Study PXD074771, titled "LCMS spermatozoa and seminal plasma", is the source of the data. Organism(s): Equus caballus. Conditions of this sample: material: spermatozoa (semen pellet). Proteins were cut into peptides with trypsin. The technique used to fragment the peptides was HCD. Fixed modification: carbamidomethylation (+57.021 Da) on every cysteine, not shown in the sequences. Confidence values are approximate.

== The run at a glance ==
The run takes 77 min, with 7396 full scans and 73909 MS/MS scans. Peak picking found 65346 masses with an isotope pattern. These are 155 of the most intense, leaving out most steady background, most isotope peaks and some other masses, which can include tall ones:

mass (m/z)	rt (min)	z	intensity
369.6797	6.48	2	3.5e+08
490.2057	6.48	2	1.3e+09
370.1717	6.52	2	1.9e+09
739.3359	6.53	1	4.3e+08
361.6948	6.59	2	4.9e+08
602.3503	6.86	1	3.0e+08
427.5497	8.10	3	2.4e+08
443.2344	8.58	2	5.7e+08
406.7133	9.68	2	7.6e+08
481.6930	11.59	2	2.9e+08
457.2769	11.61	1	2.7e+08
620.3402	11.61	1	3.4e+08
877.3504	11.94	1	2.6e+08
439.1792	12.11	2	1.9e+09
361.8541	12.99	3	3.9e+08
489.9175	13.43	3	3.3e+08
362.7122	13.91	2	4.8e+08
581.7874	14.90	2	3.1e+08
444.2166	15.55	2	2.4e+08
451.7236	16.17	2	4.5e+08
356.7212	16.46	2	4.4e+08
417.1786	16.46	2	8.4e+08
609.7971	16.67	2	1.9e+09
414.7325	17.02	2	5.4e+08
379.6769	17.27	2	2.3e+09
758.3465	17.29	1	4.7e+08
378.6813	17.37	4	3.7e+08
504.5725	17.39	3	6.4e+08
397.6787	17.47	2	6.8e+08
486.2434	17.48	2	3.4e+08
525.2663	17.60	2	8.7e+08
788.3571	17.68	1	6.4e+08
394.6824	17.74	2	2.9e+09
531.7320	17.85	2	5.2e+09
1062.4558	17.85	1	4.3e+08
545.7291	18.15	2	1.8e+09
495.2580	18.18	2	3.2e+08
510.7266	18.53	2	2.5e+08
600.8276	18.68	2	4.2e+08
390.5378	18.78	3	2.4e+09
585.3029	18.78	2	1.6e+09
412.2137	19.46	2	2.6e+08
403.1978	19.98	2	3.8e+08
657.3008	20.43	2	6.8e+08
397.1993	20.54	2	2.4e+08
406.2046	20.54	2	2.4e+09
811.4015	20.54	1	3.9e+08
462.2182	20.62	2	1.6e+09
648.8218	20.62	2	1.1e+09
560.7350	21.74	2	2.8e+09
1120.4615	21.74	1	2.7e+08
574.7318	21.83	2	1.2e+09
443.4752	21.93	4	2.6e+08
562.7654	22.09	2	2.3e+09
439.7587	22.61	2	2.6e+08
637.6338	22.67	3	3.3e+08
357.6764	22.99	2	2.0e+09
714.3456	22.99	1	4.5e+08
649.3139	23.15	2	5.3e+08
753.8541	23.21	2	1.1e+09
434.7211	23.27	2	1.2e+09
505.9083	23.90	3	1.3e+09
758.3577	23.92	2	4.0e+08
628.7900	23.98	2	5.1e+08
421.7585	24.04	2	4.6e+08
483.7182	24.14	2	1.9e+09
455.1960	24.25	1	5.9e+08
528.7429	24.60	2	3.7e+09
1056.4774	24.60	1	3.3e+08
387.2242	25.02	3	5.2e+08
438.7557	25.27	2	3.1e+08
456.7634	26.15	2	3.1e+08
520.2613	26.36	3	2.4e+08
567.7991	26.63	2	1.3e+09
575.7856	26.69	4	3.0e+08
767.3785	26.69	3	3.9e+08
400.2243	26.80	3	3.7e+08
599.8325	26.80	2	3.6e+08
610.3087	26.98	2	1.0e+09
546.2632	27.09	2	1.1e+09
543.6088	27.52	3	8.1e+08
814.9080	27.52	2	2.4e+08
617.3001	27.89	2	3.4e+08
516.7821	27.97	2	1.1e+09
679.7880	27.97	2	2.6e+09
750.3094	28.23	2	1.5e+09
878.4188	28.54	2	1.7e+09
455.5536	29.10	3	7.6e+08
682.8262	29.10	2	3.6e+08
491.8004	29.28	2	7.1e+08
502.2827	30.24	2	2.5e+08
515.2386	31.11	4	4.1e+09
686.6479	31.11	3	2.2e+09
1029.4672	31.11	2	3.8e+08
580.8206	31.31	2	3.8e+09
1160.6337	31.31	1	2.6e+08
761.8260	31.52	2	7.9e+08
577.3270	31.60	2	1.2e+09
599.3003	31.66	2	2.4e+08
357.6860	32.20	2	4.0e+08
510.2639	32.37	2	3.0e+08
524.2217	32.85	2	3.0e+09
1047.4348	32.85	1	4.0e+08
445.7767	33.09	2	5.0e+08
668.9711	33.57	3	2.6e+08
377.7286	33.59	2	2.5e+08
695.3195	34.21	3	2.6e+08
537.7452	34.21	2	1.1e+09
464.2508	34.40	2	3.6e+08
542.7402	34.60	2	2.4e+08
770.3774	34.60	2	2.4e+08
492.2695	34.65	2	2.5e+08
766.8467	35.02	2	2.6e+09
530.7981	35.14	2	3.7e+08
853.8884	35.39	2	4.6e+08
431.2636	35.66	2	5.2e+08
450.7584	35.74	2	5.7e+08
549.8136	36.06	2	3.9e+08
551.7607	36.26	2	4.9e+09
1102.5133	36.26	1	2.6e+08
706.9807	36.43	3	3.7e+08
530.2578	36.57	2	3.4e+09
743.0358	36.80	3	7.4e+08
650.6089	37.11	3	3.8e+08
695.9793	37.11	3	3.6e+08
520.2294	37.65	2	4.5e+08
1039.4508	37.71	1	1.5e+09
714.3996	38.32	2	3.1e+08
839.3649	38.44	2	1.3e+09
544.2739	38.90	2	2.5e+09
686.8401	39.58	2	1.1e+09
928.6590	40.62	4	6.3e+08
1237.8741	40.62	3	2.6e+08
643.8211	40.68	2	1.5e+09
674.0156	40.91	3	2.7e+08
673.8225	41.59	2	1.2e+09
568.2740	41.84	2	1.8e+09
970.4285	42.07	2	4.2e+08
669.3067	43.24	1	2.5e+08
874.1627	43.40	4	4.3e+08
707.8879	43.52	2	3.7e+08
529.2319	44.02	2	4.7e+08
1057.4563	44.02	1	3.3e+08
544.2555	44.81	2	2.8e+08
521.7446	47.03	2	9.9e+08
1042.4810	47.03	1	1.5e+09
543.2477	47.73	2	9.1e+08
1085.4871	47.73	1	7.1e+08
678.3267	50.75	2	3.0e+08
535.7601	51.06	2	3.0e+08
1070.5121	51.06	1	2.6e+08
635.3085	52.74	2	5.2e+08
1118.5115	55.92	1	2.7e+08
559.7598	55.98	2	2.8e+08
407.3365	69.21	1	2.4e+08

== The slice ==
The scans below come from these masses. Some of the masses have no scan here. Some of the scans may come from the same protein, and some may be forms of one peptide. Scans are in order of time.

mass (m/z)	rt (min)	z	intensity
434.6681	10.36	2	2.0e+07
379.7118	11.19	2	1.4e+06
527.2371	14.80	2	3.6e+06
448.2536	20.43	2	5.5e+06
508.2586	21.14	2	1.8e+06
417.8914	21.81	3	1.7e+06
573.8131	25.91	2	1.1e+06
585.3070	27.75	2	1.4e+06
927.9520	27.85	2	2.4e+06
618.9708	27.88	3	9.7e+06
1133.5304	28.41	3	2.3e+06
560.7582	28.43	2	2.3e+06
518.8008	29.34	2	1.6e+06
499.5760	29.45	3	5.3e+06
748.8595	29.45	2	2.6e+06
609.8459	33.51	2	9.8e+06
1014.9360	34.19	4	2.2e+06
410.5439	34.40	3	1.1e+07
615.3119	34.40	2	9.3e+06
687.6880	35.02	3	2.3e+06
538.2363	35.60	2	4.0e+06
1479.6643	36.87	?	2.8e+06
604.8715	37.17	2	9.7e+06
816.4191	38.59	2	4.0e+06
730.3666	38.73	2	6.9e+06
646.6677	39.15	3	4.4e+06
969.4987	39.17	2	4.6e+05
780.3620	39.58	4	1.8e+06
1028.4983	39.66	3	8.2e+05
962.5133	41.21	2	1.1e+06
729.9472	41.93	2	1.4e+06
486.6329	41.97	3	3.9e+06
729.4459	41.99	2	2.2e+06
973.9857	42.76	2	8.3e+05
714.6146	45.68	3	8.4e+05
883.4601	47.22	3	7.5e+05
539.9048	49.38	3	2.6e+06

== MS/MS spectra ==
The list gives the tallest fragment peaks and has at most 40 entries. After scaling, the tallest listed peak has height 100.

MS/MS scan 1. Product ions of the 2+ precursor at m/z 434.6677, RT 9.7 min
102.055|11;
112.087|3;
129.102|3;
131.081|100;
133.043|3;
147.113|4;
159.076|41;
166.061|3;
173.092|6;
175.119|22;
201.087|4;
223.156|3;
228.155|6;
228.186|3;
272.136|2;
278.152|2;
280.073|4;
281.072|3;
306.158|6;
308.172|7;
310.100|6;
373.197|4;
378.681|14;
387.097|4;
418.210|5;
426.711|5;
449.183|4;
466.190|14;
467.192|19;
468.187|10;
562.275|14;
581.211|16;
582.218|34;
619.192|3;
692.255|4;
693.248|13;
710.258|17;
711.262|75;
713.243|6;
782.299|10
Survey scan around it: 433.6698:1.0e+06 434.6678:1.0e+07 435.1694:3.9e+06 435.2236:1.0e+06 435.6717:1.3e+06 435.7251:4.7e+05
Fragment ions: nothing assigned
Proposed sequence: no reliable match

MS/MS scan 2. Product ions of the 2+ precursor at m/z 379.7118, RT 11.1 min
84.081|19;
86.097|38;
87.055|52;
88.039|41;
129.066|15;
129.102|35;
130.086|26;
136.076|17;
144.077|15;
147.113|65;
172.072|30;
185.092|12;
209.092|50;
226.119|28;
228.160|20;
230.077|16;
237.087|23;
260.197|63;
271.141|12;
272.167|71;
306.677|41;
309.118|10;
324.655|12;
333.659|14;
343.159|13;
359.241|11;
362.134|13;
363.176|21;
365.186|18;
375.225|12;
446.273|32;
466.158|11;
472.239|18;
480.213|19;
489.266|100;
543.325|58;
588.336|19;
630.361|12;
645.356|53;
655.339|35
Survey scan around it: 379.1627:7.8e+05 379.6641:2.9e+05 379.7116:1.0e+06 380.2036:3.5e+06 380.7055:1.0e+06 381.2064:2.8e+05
Fragment ions:
* 272.167 = y5^2
* 543.325 = y5
* 306.677 = y6-18^2
* 86.097 = imm(L/I)
* 446.273 = y4
* 129.066 = b2
* 343.159 = int SPSA
* 630.361 = y6
* 359.241 = y3
Proposed sequence: AGSPSALR
Conf.: near certain
Likely also present: NGVNDIK (2+), giving y1 147.113, b2 172.072, y2 260.197, b3 271.141, y3 375.225, y4 489.266, y5 588.336, y6 645.356

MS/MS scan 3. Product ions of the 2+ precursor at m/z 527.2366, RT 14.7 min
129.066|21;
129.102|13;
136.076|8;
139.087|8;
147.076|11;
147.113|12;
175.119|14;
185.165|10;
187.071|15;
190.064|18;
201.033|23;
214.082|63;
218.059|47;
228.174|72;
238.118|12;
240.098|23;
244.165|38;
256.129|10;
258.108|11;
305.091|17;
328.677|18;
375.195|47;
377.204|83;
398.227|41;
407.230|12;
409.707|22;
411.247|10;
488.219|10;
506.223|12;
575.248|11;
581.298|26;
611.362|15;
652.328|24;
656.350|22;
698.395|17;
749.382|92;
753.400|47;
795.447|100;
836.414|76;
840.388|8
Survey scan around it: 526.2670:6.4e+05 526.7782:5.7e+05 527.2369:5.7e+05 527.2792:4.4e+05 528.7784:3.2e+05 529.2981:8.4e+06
Fragment ions:
* 749.382 = y7
* 836.414 = y8
* 375.195 = y7^2
* 218.059 = b2
* 244.165 = y2
* 581.298 = y5
* 652.328 = y6
* 409.707 = y8-18^2
* 190.064 = a2
* 305.091 = b3
* 129.102 = y1-18
* 407.230 = y3
* 506.223 = int PASSY
* 147.113 = y1
* 238.118 = int SPA-18
* 256.129 = int SPA
* 136.076 = imm(Y)
Proposed sequence: GCSPASSYPK
Conf.: near certain

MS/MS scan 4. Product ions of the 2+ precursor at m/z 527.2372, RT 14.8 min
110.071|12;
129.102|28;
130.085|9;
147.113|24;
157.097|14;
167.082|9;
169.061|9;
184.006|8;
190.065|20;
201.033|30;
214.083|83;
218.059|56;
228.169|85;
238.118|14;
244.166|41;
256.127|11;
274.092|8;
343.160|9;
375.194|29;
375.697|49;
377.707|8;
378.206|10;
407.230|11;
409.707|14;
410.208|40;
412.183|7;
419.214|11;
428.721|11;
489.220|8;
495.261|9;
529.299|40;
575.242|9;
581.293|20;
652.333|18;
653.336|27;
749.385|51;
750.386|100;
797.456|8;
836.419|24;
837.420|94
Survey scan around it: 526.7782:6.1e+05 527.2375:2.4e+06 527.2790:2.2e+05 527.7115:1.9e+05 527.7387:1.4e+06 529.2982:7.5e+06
The same precursor as scan 3 and at about the same time. The peaks in common include that scan's y1, y2, y3, y5, y6, y7, y7^2 and y8.
Fragment ions:
* 218.059 = b2
* 749.385 = y7
* 244.166 = y2
* 375.194 = y7^2
* 129.102 = y1-18
* 147.113 = y1
* 836.419 = y8
* 190.065 = a2
* 581.293 = y5
* 652.333 = y6
* 238.118 = int SPA-18
* 409.707 = y8-18^2
* 256.127 = int SPA
* 407.230 = y3
* 130.085 = y1-17
* 343.160 = int SPAS
Proposed sequence: GCSPASSYPK
Conf.: near certain

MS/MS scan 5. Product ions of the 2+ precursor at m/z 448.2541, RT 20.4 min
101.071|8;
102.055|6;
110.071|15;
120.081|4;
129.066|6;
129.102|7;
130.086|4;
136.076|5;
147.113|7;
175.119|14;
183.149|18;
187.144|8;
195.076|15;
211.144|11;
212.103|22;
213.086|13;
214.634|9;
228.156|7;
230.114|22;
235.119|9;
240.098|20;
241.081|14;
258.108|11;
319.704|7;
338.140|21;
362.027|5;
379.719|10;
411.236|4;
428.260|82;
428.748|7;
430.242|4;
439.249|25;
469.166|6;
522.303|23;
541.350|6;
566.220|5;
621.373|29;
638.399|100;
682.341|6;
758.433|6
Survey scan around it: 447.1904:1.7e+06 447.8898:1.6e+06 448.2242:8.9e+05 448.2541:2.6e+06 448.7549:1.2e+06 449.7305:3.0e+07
Fragment ions:
* 638.399 = y6
* 428.260 = y4
* 621.373 = y6-17
* 439.249 = parent-18^2
* 230.114 = a2
* 240.098 = b2-18
* 183.149 = int PL-28
* 175.119 = y1
* 241.081 = b2-17
* 211.144 = int PL
* 258.108 = b2
* 214.634 = y4^2
* 101.071 = a1
* 319.704 = y6^2
* 541.350 = y5
* 102.055 = imm(E)
* 411.236 = y4-17
Proposed sequence: QEPLPVGR
Conf.: near certain

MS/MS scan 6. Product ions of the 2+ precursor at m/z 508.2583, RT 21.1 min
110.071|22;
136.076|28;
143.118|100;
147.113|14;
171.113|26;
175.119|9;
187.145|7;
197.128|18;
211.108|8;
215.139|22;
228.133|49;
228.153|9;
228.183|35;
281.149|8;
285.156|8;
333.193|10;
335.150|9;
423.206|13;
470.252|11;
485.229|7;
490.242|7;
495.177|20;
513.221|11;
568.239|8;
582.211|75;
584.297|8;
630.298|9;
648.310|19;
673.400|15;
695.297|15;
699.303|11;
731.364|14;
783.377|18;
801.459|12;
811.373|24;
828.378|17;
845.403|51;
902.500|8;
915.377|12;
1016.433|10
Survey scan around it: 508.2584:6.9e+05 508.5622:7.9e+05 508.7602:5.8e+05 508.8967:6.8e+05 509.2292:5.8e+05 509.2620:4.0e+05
Fragment ions:
* 143.118 = a2
* 845.403 = y6
* 171.113 = b2
* 110.071 = imm(H)
* 828.378 = y6-17
* 147.113 = y1
* 731.364 = y5
* 423.206 = y6^2
* 513.221 = int NFNH
* 470.252 = y3
* 333.193 = y2
* 584.297 = y4
* 285.156 = b3
Proposed sequence: AVNFNHWK
Conf.: near certain
Likely also present: ELAGHTGYLSCCR (3+), giving y1 175.119, y2 335.150, y3 495.177, y4 582.211, y5 695.297, y7 915.377, y8 1016.433

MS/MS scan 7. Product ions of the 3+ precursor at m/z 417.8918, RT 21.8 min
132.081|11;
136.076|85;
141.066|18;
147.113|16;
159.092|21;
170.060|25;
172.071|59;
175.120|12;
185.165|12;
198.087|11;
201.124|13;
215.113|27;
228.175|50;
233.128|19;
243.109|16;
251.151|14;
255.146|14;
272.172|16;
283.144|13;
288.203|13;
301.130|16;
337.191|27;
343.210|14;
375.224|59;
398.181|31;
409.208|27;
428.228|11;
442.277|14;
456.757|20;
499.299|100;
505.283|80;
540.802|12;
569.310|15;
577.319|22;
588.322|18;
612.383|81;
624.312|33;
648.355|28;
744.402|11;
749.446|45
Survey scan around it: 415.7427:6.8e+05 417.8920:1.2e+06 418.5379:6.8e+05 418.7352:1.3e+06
Fragment ions:
* 499.299 = y5
* 136.076 = imm(Y)
* 612.383 = y6
* 505.283 = y9^2
* 375.224 = y7^2
* 172.071 = b3
* 749.446 = y7
* 398.181 = int PYH
* 215.113 = a4
* 456.757 = y8^2
* 243.109 = b4
* 301.130 = int YH
* 272.172 = y2
* 569.310 = y11^2
* 251.151 = int HL
* 343.210 = y3
* 255.146 = y2-17
* 442.277 = y4
* 175.120 = y1
* 540.802 = y10^2
Proposed sequence: GGGAPYHLGVAPR
Conf.: near certain

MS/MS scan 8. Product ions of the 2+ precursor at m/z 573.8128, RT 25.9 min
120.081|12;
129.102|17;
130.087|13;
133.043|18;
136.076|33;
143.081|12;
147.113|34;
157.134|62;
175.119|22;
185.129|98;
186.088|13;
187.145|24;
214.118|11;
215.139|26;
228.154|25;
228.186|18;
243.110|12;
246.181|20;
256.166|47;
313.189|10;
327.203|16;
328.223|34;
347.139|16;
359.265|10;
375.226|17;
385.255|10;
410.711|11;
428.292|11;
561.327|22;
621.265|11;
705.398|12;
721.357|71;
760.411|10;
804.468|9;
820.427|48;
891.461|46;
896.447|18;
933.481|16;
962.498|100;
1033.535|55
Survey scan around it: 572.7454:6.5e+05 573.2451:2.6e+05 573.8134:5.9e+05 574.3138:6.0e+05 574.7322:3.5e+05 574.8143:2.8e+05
Fragment ions:
* 962.498 = y9
* 185.129 = b2
* 721.357 = y6
* 157.134 = a2
* 1033.535 = y10
* 820.427 = y7
* 256.166 = b3
* 891.461 = y8
* 147.113 = y1
* 561.327 = y5
* 133.043 = imm(C(cam))
* 375.226 = y3
* 129.102 = y1-18
* 327.203 = b4
* 347.139 = int VCS
* 130.087 = y1-17
* 143.081 = int AA
* 410.711 = y7^2
* 214.118 = int AAA
* 313.189 = int AAAV
Proposed sequence: IAAAVCSVVEK
Conf.: near certain

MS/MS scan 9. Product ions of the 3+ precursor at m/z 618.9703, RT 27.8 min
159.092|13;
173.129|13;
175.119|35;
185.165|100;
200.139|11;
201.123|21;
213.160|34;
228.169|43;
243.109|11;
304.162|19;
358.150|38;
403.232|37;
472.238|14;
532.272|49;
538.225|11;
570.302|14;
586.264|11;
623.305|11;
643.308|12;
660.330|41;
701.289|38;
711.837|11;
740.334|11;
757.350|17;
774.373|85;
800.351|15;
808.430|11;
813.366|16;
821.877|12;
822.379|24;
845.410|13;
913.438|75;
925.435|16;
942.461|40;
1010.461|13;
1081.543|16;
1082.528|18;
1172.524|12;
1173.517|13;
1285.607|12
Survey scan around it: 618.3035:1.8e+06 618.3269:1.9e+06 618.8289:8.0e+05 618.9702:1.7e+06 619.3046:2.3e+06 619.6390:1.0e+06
Fragment ions:
* 185.165 = a2
* 774.373 = y6
* 913.438 = b8
* 532.272 = y4
* 660.330 = y5
* 942.461 = y8
* 358.150 = int YGH
* 403.232 = y3
* 175.119 = y1
* 213.160 = b2
* 304.162 = y2
* 757.350 = y6-17
* 813.366 = y14-17^2
* 925.435 = y8-17
* 1081.543 = b10
* 570.302 = b5
* 1173.517 = y10 13C
* 845.410 = y7
* 643.308 = y11^2
* 1285.607 = y11
* 1172.524 = y10
* 821.877 = y14^2
* 243.109 = int NQ
* 711.837 = y12^2
* 740.334 = y13^2
Proposed sequence: IVYGHLDDPANQEVER
Conf.: near certain

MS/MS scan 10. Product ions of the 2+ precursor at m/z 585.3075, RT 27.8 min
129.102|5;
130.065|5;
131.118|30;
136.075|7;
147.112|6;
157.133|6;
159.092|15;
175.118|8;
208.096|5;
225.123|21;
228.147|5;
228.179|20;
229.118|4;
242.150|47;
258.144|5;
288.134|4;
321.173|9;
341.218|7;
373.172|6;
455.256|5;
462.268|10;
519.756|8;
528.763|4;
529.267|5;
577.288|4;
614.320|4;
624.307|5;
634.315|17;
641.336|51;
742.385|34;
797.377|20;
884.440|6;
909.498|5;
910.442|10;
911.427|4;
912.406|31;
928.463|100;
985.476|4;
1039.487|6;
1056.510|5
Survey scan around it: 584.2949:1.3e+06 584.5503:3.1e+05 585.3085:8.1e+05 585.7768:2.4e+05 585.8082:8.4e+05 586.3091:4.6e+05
Fragment ions:
* 928.463 = y8
* 641.336 = y6
* 242.150 = b2
* 742.385 = y7
* 225.123 = b2-17
* 159.092 = imm(W)
* 910.442 = y8-18
* 321.173 = y6^2
* 519.756 = y9-18^2
* 175.118 = y1
* 1039.487 = y9-17
* 624.307 = y6-17
* 1056.510 = y9
* 911.427 = y8-17
* 288.134 = int WT
* 528.763 = y9^2
Proposed sequence: LQWTPNTGPR
Conf.: near certain

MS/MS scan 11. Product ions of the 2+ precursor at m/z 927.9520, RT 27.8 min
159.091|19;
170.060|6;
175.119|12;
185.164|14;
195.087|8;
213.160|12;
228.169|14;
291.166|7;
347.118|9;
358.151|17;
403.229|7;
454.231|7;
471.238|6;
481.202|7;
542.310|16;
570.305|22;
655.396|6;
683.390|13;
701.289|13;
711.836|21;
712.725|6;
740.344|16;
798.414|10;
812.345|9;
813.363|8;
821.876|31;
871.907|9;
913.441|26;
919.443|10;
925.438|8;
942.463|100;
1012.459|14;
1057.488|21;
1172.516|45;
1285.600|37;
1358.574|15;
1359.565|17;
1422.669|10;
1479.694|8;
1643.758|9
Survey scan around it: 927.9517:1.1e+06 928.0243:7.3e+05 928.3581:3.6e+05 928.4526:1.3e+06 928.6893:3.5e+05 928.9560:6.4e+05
The same neutral mass as scan 9, at another charge and at about the same time. The peaks in common include scan 9's y1, y3, y8, y10, y11, y12^2, y13^2 and y14^2.
Fragment ions:
* 942.463 = y8
* 1172.516 = y10
* 1285.600 = y11
* 821.876 = y14^2
* 913.441 = b8
* 570.305 = b5
* 1057.488 = y9
* 711.836 = y12^2
* 358.151 = int YGH
* 542.310 = a5
* 740.344 = y13^2
* 185.164 = a2
* 683.390 = b6
* 213.160 = b2
* 175.119 = y1
* 919.443 = parent-17^2
* 1422.669 = y12
* 798.414 = b7
* 813.363 = y14-17^2
* 925.438 = y8-17
* 195.087 = int GH
* 1479.694 = y13
* 403.229 = y3
* 481.202 = int HLDD
* 655.396 = a6
* 471.238 = int YGHL
Proposed sequence: IVYGHLDDPANQEVER
Conf.: near certain

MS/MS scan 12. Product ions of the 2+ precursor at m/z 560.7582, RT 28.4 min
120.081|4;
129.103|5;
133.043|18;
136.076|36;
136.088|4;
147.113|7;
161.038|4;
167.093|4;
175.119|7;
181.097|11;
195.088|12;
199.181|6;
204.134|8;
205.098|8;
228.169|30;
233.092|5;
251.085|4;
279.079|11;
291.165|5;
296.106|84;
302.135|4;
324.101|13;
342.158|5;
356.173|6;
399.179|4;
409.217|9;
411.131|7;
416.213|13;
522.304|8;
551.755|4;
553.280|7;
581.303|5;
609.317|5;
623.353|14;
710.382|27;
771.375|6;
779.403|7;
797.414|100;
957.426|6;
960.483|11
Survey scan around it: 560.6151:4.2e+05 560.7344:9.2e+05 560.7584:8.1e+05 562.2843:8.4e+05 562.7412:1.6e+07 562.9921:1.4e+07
Fragment ions:
* 797.414 = y7
* 296.106 = a2
* 136.076 = imm(Y)
* 710.382 = y6
* 133.043 = a1
* 623.353 = y5
* 324.101 = b2
* 960.483 = y8
* 409.217 = y3
* 522.304 = y4
* 779.403 = y7-18
* 411.131 = b3
* 175.119 = y1
* 120.081 = imm(F)
* 551.755 = parent-18^2
Proposed sequence: CYSSTLSFR
Conf.: near certain

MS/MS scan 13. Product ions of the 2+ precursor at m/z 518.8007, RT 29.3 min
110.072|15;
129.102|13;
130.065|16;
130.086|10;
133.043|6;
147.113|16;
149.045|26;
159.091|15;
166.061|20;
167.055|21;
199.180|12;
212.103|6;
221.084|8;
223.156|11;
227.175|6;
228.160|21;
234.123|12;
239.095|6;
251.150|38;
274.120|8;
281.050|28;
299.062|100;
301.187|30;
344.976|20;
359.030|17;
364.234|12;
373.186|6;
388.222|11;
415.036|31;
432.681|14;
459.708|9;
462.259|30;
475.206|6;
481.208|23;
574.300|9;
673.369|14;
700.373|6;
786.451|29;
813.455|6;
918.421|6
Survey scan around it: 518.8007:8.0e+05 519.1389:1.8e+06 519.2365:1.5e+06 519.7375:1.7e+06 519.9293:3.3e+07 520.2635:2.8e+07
Fragment ions:
* 251.150 = b2
* 301.187 = y3
* 462.259 = y8^2
* 786.451 = y7
* 147.113 = y1
* 110.072 = imm(H)
* 159.091 = imm(W)
* 673.369 = y6
* 129.102 = y1-18
* 364.234 = b3
* 223.156 = a2
* 388.222 = y4
* 130.086 = y1-17
* 574.300 = y5
* 373.186 = int VWS
Proposed sequence: IHLVWSPGK
Conf.: near certain

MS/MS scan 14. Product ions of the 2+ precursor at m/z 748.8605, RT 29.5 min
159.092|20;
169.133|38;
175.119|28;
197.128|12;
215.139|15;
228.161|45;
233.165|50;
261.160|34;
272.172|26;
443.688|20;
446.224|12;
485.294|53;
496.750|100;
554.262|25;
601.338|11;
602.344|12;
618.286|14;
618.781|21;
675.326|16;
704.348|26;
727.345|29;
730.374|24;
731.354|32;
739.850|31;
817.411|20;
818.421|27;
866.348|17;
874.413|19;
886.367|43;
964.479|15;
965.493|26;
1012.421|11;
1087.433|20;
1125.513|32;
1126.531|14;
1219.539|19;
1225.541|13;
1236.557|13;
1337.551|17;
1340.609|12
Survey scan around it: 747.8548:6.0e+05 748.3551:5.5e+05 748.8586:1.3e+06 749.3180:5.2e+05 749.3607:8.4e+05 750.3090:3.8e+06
Fragment ions:
* 496.750 = y9^2
* 485.294 = y4
* 233.165 = a2
* 261.160 = b2
* 739.850 = parent-18^2
* 727.345 = y7-17
* 175.119 = y1
* 272.172 = y2
* 554.262 = y10^2
* 618.781 = y11^2
* 874.413 = y8-17
* 1219.539 = y11-17
* 675.326 = y12^2
* 1225.541 = b11
* 1236.557 = y11
* 446.224 = y8^2
* 1012.421 = b9
Proposed sequence: FLEDTFGSDGRPR
Conf.: near certain

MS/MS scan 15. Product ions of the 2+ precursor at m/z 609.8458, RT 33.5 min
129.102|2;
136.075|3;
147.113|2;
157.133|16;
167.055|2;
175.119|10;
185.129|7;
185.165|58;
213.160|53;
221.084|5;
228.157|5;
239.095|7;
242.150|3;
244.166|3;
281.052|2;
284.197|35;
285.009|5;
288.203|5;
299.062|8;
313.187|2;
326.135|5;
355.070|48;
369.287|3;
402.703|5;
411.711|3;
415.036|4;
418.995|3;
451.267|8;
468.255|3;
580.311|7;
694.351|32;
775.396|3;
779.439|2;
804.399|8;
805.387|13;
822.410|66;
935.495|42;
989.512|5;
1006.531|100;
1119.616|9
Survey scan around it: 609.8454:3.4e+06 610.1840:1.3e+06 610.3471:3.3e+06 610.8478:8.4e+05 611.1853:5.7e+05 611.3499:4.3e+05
Fragment ions:
* 1006.531 = y8
* 822.410 = y6
* 185.165 = a2
* 213.160 = b2
* 935.495 = y7
* 284.197 = b3
* 694.351 = y5
* 157.133 = int LA-28
* 805.387 = y6-17
* 175.119 = y1
* 1119.616 = y9
* 451.267 = y3
* 804.399 = y6-18
* 185.129 = int LA
* 580.311 = y4
* 402.703 = y6-18^2
* 288.203 = y2
* 989.512 = y8-17
* 242.150 = int IQ
* 411.711 = y6^2
* 468.255 = y7^2
* 136.075 = imm(Y)
* 313.187 = int AIQ
Proposed sequence: VLAIQNEYLR
Conf.: near certain

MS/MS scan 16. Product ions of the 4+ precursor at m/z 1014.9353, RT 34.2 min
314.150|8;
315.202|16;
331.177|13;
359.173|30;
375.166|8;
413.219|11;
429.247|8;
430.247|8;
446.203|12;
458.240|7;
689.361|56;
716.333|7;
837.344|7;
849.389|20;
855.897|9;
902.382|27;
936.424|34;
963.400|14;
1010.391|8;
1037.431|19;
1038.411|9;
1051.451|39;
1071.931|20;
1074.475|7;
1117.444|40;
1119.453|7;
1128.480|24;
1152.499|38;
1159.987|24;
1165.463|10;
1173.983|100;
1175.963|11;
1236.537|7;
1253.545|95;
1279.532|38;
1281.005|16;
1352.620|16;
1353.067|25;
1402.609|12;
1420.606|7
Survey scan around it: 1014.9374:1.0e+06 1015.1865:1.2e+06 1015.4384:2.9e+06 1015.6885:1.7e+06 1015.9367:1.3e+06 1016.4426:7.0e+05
Fragment ions:
* 1173.983 = b21^2
* 1253.545 = y11
* 689.361 = y6
* 1117.444 = b20^2
* 1051.451 = y9
* 1152.499 = y10
* 1279.532 = b23^2
* 936.424 = y8
* 359.173 = int PNF
* 902.382 = b24^3
* 1353.067 = b24^2
* 849.389 = y7
* 1037.431 = b19^2
* 315.202 = y3
* 1352.620 = y12
* 963.400 = b9
* 1402.609 = b25^2
* 446.203 = int PYNA
* 1165.463 = b21-17^2
* 855.897 = y15^2
* 375.166 = int PYN
* 429.247 = y4
* 458.240 = int PNFV
* 1236.537 = y11-17
* 1420.606 = b13
* 716.333 = b7
Proposed sequence: TTAFASHSCPTCVGEHSQDCLPNFVTTDSCPYNAPK
Conf.: very likely

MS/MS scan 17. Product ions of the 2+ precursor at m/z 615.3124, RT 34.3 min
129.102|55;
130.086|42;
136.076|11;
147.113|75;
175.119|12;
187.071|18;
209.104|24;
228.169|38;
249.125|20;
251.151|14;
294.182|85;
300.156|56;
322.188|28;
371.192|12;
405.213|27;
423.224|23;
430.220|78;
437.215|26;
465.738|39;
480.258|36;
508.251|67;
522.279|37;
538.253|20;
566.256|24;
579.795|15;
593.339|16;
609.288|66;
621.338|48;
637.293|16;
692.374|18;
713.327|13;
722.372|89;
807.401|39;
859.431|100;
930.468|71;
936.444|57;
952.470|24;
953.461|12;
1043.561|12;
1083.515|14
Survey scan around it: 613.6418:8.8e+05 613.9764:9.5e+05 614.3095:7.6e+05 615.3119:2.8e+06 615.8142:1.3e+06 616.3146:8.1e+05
Fragment ions:
* 859.431 = y7
* 722.372 = y6
* 294.182 = y2
* 430.220 = y7^2
* 147.113 = y1
* 930.468 = y8
* 508.251 = b5
* 609.288 = y5
* 936.444 = b9
* 300.156 = b3
* 129.102 = y1-18
* 621.338 = b6
* 130.086 = y1-17
* 807.401 = b8
* 465.738 = y8^2
* 522.279 = y9^2
* 480.258 = a5
* 322.188 = int IAH
* 405.213 = y3-18
* 437.215 = int DIAH
* 209.104 = int AH
* 423.224 = y3
* 538.253 = y4
* 187.071 = b2
* 692.374 = b7
* 593.339 = a6
* 579.795 = y10^2
* 251.151 = int HL
* 1083.515 = b10
* 1043.561 = y9
* 371.192 = b4
Proposed sequence: ADIAHLADEFK
Conf.: near certain

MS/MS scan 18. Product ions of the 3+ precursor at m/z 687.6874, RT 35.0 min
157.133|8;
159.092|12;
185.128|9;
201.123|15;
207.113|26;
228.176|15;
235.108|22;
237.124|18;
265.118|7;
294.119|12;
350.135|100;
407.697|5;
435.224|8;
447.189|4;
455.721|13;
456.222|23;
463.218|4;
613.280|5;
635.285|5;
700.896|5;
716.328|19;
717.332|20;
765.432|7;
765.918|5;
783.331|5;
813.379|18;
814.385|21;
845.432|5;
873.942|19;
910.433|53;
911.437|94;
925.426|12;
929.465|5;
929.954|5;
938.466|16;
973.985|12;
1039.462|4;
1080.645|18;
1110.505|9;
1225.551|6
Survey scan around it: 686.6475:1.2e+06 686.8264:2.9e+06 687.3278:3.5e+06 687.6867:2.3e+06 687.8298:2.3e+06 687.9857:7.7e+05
Fragment ions:
* 873.942 = y15^2
* 938.466 = y16^2
* 973.985 = y17^2
* 185.128 = b2
* 157.133 = a2
* 929.954 = y16-17^2
* 700.896 = y12^2
* 929.465 = y16-18^2
* 845.432 = y14^2
Proposed sequence: LAEGCEETLVLIETGNRR with an M+1 precursor
Conf.: very likely

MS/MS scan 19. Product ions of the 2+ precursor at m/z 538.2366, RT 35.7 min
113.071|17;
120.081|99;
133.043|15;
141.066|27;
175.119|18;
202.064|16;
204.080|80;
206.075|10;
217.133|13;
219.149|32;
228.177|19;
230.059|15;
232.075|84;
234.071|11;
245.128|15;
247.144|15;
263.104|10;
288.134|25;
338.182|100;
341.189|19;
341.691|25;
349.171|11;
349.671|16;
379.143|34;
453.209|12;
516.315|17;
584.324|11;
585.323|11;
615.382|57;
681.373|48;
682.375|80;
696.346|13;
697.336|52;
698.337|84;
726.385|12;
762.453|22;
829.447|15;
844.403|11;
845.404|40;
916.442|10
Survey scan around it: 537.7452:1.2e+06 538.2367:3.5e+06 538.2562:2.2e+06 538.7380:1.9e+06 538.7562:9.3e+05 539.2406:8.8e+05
Fragment ions: nothing assigned
Proposed sequence: not identified

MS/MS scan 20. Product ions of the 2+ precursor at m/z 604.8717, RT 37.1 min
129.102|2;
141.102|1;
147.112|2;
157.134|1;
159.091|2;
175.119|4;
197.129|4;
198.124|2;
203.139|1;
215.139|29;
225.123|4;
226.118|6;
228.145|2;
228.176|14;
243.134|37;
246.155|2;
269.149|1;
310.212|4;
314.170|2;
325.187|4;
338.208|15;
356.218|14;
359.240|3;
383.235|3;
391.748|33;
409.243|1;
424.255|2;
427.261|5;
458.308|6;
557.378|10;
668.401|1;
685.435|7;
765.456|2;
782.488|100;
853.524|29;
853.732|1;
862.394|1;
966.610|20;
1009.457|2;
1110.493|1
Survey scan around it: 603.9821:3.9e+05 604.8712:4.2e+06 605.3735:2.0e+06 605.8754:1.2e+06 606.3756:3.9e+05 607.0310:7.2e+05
Fragment ions:
* 782.488 = y7
* 243.134 = b2
* 391.748 = y7^2
* 215.139 = a2
* 853.524 = y8
* 966.610 = y9
* 338.208 = b3-18
* 356.218 = b3
* 557.378 = y5
* 685.435 = y6
* 226.118 = int PQ
* 458.308 = y4
* 225.123 = b2-18
* 175.119 = y1
* 325.187 = int PQV
* 383.235 = y7-17^2
* 359.240 = y3
* 424.255 = int PQVV
* 765.456 = y7-17
* 228.145 = y2-18
* 246.155 = y2
* 198.124 = int PQ-28
* 409.243 = b4-18
Proposed sequence: ELLAPQVVLAR
Conf.: near certain

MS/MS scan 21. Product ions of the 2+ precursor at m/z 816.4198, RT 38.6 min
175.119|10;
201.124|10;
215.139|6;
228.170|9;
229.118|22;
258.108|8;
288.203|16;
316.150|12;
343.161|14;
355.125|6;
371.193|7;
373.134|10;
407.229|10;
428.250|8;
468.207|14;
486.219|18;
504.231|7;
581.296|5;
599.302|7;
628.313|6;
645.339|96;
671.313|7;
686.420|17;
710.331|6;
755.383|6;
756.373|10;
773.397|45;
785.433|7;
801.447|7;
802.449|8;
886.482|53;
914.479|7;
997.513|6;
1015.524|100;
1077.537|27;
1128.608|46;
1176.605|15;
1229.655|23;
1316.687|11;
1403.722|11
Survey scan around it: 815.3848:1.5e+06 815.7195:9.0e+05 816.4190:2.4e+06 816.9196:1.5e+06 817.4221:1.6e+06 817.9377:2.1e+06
Fragment ions:
* 1015.524 = y8
* 645.339 = y5
* 886.482 = y7
* 1128.608 = y9
* 773.397 = y6
* 1229.655 = y10
* 229.118 = b2
* 486.219 = b5-18
* 288.203 = y2
* 316.150 = b3
* 1403.722 = y12
* 1316.687 = y11
* 175.119 = y1
* 756.373 = y6-17
* 201.124 = a2
* 504.231 = b5
* 371.193 = int ELQ
* 599.302 = b6-18
* 997.513 = y8-18
* 628.313 = y5-17
* 755.383 = y6-18
* 215.139 = int TI
Proposed sequence: LDSSTIELQPMEIR
Conf.: near certain

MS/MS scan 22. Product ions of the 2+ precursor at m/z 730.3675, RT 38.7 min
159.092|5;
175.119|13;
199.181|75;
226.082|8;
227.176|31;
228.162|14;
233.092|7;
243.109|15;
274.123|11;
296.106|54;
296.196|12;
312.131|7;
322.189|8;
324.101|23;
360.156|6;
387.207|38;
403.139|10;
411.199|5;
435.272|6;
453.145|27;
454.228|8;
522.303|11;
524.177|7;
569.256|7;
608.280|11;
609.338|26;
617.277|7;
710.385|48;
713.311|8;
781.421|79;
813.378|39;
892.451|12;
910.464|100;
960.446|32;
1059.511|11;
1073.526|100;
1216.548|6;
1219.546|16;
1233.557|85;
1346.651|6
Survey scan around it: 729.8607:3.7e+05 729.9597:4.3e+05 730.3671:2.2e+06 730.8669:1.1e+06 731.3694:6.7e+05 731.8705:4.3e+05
Fragment ions:
* 910.464 = y8
* 1073.526 = y9
* 1233.557 = y10
* 781.421 = y7
* 199.181 = a2
* 296.106 = int CY-28
* 710.385 = y6
* 387.207 = b3
* 227.176 = b2
* 453.145 = int CYE
* 609.338 = y5
* 324.101 = int CY
* 175.119 = y1
* 892.451 = y8-18
* 608.280 = y10-18^2
* 274.123 = int LC
* 522.303 = y4
* 322.189 = y2
* 617.277 = y10^2
* 524.177 = int CYEA
* 1346.651 = y11
* 435.272 = y3
Proposed sequence: LLCYEATSSLFR
Conf.: near certain

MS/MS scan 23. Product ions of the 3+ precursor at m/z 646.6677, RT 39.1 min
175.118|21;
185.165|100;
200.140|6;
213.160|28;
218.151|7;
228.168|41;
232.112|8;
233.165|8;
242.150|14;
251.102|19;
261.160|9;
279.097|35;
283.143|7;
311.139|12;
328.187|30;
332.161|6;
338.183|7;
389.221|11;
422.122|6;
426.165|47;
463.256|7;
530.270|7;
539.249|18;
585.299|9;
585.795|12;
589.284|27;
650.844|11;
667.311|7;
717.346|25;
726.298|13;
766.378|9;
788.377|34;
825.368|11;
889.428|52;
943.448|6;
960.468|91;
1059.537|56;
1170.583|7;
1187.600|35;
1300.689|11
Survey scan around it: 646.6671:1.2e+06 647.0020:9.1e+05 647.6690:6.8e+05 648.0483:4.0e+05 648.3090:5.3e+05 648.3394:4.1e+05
Fragment ions:
* 185.165 = a2
* 960.468 = y9
* 1059.537 = y10
* 889.428 = y8
* 426.165 = int DYF
* 279.097 = int DY
* 1187.600 = y11
* 788.377 = y7
* 328.187 = b3
* 213.160 = b2
* 589.284 = y5
* 717.346 = y6
* 175.118 = y1
* 251.102 = int DY-28
* 539.249 = int DYFL
* 242.150 = int LQ
* 585.795 = y11-17^2
* 311.139 = int YF
* 1300.689 = y12
* 389.221 = int FLQ
* 650.844 = y12^2
* 261.160 = int FL
* 585.299 = y11-18^2
* 233.165 = int FL-28
* 530.270 = y10^2
* 338.183 = y2
* 1170.583 = y11-17
* 283.143 = int YF-28
* 943.448 = y9-17
Proposed sequence: LVDYFLQVATAQGGHYR
Conf.: near certain

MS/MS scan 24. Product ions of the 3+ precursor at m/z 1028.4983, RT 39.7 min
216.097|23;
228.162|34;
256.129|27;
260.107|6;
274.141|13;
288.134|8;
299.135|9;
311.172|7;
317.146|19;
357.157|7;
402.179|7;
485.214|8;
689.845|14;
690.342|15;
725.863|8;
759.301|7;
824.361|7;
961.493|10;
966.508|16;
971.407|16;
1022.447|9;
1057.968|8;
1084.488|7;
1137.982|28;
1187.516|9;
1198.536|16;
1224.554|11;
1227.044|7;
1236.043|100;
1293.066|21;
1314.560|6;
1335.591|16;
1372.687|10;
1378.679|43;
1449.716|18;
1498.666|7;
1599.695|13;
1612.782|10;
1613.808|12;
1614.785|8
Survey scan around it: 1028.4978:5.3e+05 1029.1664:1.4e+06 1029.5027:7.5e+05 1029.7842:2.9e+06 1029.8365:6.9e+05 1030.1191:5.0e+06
Fragment ions:
* 1378.679 = y12
* 256.129 = b3-18
* 1449.716 = y13
* 966.508 = y8
* 690.342 = y12^2 13C
* 689.845 = y12^2
* 274.141 = b3
* 1224.554 = b23-18^2
* 1612.782 = y14
* 961.493 = y17^2
* 299.135 = int SNP
* 311.172 = int NPV
Proposed sequence: SSVVDDMVQSNPVLYAPGEEPNHCVVIK
Conf.: toss-up

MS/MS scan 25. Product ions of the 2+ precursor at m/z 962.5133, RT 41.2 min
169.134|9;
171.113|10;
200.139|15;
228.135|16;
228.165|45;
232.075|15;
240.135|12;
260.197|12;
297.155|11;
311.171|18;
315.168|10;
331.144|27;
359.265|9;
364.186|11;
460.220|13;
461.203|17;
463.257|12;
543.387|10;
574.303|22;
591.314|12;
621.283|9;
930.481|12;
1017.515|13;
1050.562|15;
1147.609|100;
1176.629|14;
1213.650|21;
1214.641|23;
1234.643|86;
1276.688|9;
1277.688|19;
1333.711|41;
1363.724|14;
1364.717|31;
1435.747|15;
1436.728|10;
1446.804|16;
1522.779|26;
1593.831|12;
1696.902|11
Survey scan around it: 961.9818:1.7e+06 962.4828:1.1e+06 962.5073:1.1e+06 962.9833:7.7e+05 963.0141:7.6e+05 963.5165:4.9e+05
Fragment ions:
* 1147.609 = y11
* 1234.643 = y12
* 1333.711 = y13
* 574.303 = y11^2
* 461.203 = b4-17
* 1446.804 = y14
* 228.135 = b2
* 200.139 = a2
* 1050.562 = y10
* 460.220 = b4-18
* 463.257 = int VSYL
* 591.314 = b5
* 364.186 = int SYL
* 297.155 = b3-18
* 1696.902 = y16
* 315.168 = b3
Proposed sequence: QVSYLVSPPGLSIASYSR
Conf.: very likely
Likely also present: VACASASTTEECIALVLK (2+), giving b2 171.113, y2 260.197, b3 331.144, y3 359.265, y5 543.387, y11 1276.688

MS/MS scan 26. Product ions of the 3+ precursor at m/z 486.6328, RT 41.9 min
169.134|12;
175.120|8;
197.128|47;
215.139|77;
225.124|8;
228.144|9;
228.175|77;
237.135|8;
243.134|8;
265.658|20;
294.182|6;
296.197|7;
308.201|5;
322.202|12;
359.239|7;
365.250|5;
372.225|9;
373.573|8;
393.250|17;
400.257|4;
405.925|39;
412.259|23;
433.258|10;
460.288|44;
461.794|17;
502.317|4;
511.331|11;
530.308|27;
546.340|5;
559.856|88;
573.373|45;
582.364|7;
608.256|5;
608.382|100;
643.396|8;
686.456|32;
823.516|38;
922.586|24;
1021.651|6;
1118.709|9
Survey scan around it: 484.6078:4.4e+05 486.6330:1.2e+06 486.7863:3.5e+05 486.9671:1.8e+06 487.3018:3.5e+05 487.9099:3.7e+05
Fragment ions:
* 608.382 = y11^2
* 559.856 = y10^2
* 215.139 = a2
* 197.128 = int PV
* 573.373 = y5
* 460.288 = y4
* 405.925 = y11^3
* 823.516 = y7
* 686.456 = y6
* 530.308 = int PPVVH
* 922.586 = y8
* 412.259 = y7^2
* 461.794 = y8^2
* 393.250 = int PPVV
* 169.134 = int PV-28
* 511.331 = y9^2
* 433.258 = int PVVH
* 228.144 = y2-18
* 1118.709 = y10
* 373.573 = y10^3
* 175.120 = y1
* 643.396 = int PPVVHL
* 225.124 = b2-18
* 243.134 = b2
* 237.135 = int VH
* 296.197 = int PVV
* 359.239 = y3
* 1021.651 = y9
* 294.182 = int PPV
* 546.340 = int PVVHL
Proposed sequence: ELPPVVHLLTLAR
Conf.: near certain

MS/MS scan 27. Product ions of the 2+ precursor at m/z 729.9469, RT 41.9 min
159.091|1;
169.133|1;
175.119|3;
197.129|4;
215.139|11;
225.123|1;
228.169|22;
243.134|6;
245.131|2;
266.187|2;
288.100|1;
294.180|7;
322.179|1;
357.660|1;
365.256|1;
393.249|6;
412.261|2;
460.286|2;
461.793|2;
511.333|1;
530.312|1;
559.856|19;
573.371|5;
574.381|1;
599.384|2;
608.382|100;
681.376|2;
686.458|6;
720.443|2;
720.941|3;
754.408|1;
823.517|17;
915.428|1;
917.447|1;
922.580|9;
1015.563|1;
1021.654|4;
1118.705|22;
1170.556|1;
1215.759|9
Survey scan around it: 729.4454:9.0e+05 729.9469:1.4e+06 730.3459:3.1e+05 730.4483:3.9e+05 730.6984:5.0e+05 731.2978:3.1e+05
Fragment ions:
* 608.382 = y11^2
* 1118.705 = y10
* 559.856 = y10^2
* 823.517 = y7
* 215.139 = a2
* 1215.759 = y11
* 922.580 = y8
* 294.180 = int PPV
* 243.134 = b2
* 393.249 = int PPVV
* 686.458 = y6
* 573.371 = y5
* 1021.654 = y9
* 197.129 = int PV
* 175.119 = y1
* 720.941 = parent-17^2
* 460.286 = y4
* 720.443 = parent-18^2
* 461.793 = y8^2
* 412.261 = y7^2
* 599.384 = y11-18^2
* 511.333 = y9^2
* 225.123 = b2-18
* 322.179 = b3-18
* 169.133 = int PV-28
* 530.312 = int PPVVH
Proposed sequence: ELPPVVHLLTLAR with an M+1 precursor
Conf.: near certain

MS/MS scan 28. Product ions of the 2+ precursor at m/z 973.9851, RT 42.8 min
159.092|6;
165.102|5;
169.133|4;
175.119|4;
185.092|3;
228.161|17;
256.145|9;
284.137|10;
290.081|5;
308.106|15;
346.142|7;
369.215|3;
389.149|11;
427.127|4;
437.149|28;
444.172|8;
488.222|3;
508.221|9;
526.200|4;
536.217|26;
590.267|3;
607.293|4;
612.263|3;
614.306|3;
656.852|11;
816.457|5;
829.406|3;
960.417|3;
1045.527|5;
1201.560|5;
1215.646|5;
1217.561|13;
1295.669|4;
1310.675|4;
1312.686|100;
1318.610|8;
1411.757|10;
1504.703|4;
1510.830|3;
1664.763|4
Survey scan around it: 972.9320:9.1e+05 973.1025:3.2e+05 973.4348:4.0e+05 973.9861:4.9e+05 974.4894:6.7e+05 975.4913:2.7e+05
Fragment ions:
* 1312.686 = y12
* 437.149 = b3
* 536.217 = b4
* 308.106 = b2
* 656.852 = y12^2
* 389.149 = int CEV
* 1411.757 = y13
* 508.221 = a4
* 290.081 = int CE
* 1045.527 = y9
* 816.457 = y7
* 175.119 = y1
* 1295.669 = y12-17
* 1510.830 = y14
Proposed sequence: FCEVVPGLNDTAENLLR
Conf.: near certain

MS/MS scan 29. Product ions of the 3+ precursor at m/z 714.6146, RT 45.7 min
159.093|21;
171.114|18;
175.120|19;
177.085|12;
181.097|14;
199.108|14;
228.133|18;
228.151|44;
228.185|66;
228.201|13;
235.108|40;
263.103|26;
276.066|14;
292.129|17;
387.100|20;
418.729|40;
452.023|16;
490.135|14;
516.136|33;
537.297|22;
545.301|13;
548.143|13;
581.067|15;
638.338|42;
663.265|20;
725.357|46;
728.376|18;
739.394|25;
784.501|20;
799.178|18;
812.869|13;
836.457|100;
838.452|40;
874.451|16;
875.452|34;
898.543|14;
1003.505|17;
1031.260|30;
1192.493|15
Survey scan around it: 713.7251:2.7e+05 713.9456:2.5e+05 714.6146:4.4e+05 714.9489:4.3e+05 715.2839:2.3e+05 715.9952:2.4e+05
Fragment ions: nothing assigned
Proposed sequence: not identified

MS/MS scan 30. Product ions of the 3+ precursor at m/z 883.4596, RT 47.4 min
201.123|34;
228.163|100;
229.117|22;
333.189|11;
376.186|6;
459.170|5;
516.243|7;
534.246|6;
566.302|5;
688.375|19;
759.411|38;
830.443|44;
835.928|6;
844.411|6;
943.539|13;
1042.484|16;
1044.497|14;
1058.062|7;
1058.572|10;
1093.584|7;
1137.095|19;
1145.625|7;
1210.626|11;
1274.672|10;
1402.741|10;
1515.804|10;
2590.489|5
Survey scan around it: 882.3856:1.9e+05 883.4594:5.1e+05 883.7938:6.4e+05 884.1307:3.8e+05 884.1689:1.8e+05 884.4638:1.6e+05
Fragment ions:
* 830.443 = y8
* 759.411 = y7
* 201.123 = a2
* 229.117 = b2
* 1137.095 = y21^2
* 688.375 = y6
* 943.539 = y9
* 333.189 = y3
* 1210.626 = y22^2
* 1274.672 = y12
* 1402.741 = y13
* 1058.572 = y19^2 13C
* 1515.804 = y14
* 1145.625 = y11
* 516.243 = b5-18
* 1058.062 = y19^2
* 1093.584 = y20^2
* 844.411 = b15-18^2
* 534.246 = b5
* 376.186 = b3
Proposed sequence: DLFSAFTITHLQETTLAANQLSAR
Conf.: near certain

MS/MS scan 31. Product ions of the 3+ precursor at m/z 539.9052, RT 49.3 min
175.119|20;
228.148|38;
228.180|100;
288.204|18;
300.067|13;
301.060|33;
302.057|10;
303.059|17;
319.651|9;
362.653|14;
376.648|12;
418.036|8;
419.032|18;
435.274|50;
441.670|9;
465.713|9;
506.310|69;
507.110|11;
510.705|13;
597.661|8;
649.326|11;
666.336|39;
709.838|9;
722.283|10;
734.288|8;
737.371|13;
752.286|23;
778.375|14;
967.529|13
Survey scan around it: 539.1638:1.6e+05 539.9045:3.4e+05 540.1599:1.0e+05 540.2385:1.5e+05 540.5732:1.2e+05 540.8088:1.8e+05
Fragment ions: nothing assigned
Proposed sequence: none found

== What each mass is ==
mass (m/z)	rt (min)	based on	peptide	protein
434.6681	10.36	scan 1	unlabelled	-
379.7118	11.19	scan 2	AGSPSALR	RARRES1
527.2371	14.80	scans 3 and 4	GCSPASSYPK	LYPD4
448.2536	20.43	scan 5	QEPLPVGR	MAN2B1
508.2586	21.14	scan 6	AVNFNHWK	LYPD4
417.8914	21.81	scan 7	GGGAPYHLGVAPR	MAN2B1
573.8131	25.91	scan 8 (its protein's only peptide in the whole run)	IAAAVCSVVEK	C6H12orf60 (rests on one peptide)
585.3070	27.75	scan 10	LQWTPNTGPR	MAN2B1
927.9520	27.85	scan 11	IVYGHLDDPANQEVER	ACO2
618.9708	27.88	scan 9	IVYGHLDDPANQEVER	ACO2
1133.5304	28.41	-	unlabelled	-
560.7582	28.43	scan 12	CYSSTLSFR	LYPD4
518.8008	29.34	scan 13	IHLVWSPGK	RARRES1
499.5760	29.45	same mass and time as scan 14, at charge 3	FLEDTFGSDGRPR	MAN2B1
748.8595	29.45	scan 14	FLEDTFGSDGRPR	MAN2B1
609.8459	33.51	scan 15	VLAIQNEYLR	MAN2B1
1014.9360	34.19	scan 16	TTAFASHSCPTCVGEHSQDCLPNFVTTDSCPYNAPK	LYPD4
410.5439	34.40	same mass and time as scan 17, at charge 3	ADIAHLADEFK	ACO2
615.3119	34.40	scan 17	ADIAHLADEFK	ACO2
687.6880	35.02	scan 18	LAEGCEETLVLIETGNRR with an M+1 precursor	LYPD4
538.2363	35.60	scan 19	unlabelled	-
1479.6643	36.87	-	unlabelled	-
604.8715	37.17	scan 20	ELLAPQVVLAR	MAN2B1
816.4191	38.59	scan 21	LDSSTIELQPMEIR	MAN2B1
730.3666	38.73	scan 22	LLCYEATSSLFR	LYPD4
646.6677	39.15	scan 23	LVDYFLQVATAQGGHYR	MAN2B1
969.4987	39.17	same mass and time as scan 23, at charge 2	LVDYFLQVATAQGGHYR	MAN2B1
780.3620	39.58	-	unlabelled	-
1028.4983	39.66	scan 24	SSVVDDMVQSNPVLYAPGEEPNHCVVIK (uncertain)	ISYNA1, if the peptide is right
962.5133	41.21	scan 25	QVSYLVSPPGLSIASYSR	LYPD4
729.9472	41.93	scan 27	ELPPVVHLLTLAR with an M+1 precursor	MAN2B1
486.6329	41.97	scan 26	ELPPVVHLLTLAR	MAN2B1
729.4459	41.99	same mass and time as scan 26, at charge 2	ELPPVVHLLTLAR	MAN2B1
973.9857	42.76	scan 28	FCEVVPGLNDTAENLLR	ISYNA1
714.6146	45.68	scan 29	unlabelled	-
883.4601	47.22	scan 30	DLFSAFTITHLQETTLAANQLSAR	MAN2B1
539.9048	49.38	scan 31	unlabelled	-

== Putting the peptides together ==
- Scans 2 and 13: 2 peptides of Retinoic acid receptor responder 1 (RARRES1, A0A3Q2HRJ9). These scans cover residues 70-77 and 244-252 of its 286 residues.
- Scans 3, 4, 6, 12, 16, 18, 22 and 25: 7 peptides of LY6/PLAUR domain containing 4 (LYPD4, A0A9L0TMG4). These scans cover residues 27-46, 57-74, 81-108 and 134-178 of its 246 residues.
- Scans 5, 7, 10, 14, 15, 20, 21, 23, 26, 27 and 30: 10 peptides of Alpha-mannosidase (MAN2B1, A0A3Q2L4I6). These scans cover residues 179-191, 293-309, 602-611, 665-672, 861-884, 893-905, 939-962, 966-975 and 987-1000 of its 1012 residues.
- Scans 9, 11 and 17: 2 peptides of Aconitate hydratase, mitochondrial (ACO2, A0A9L0RDF4). These scans cover residues 100-115 and 344-354 of its 812 residues.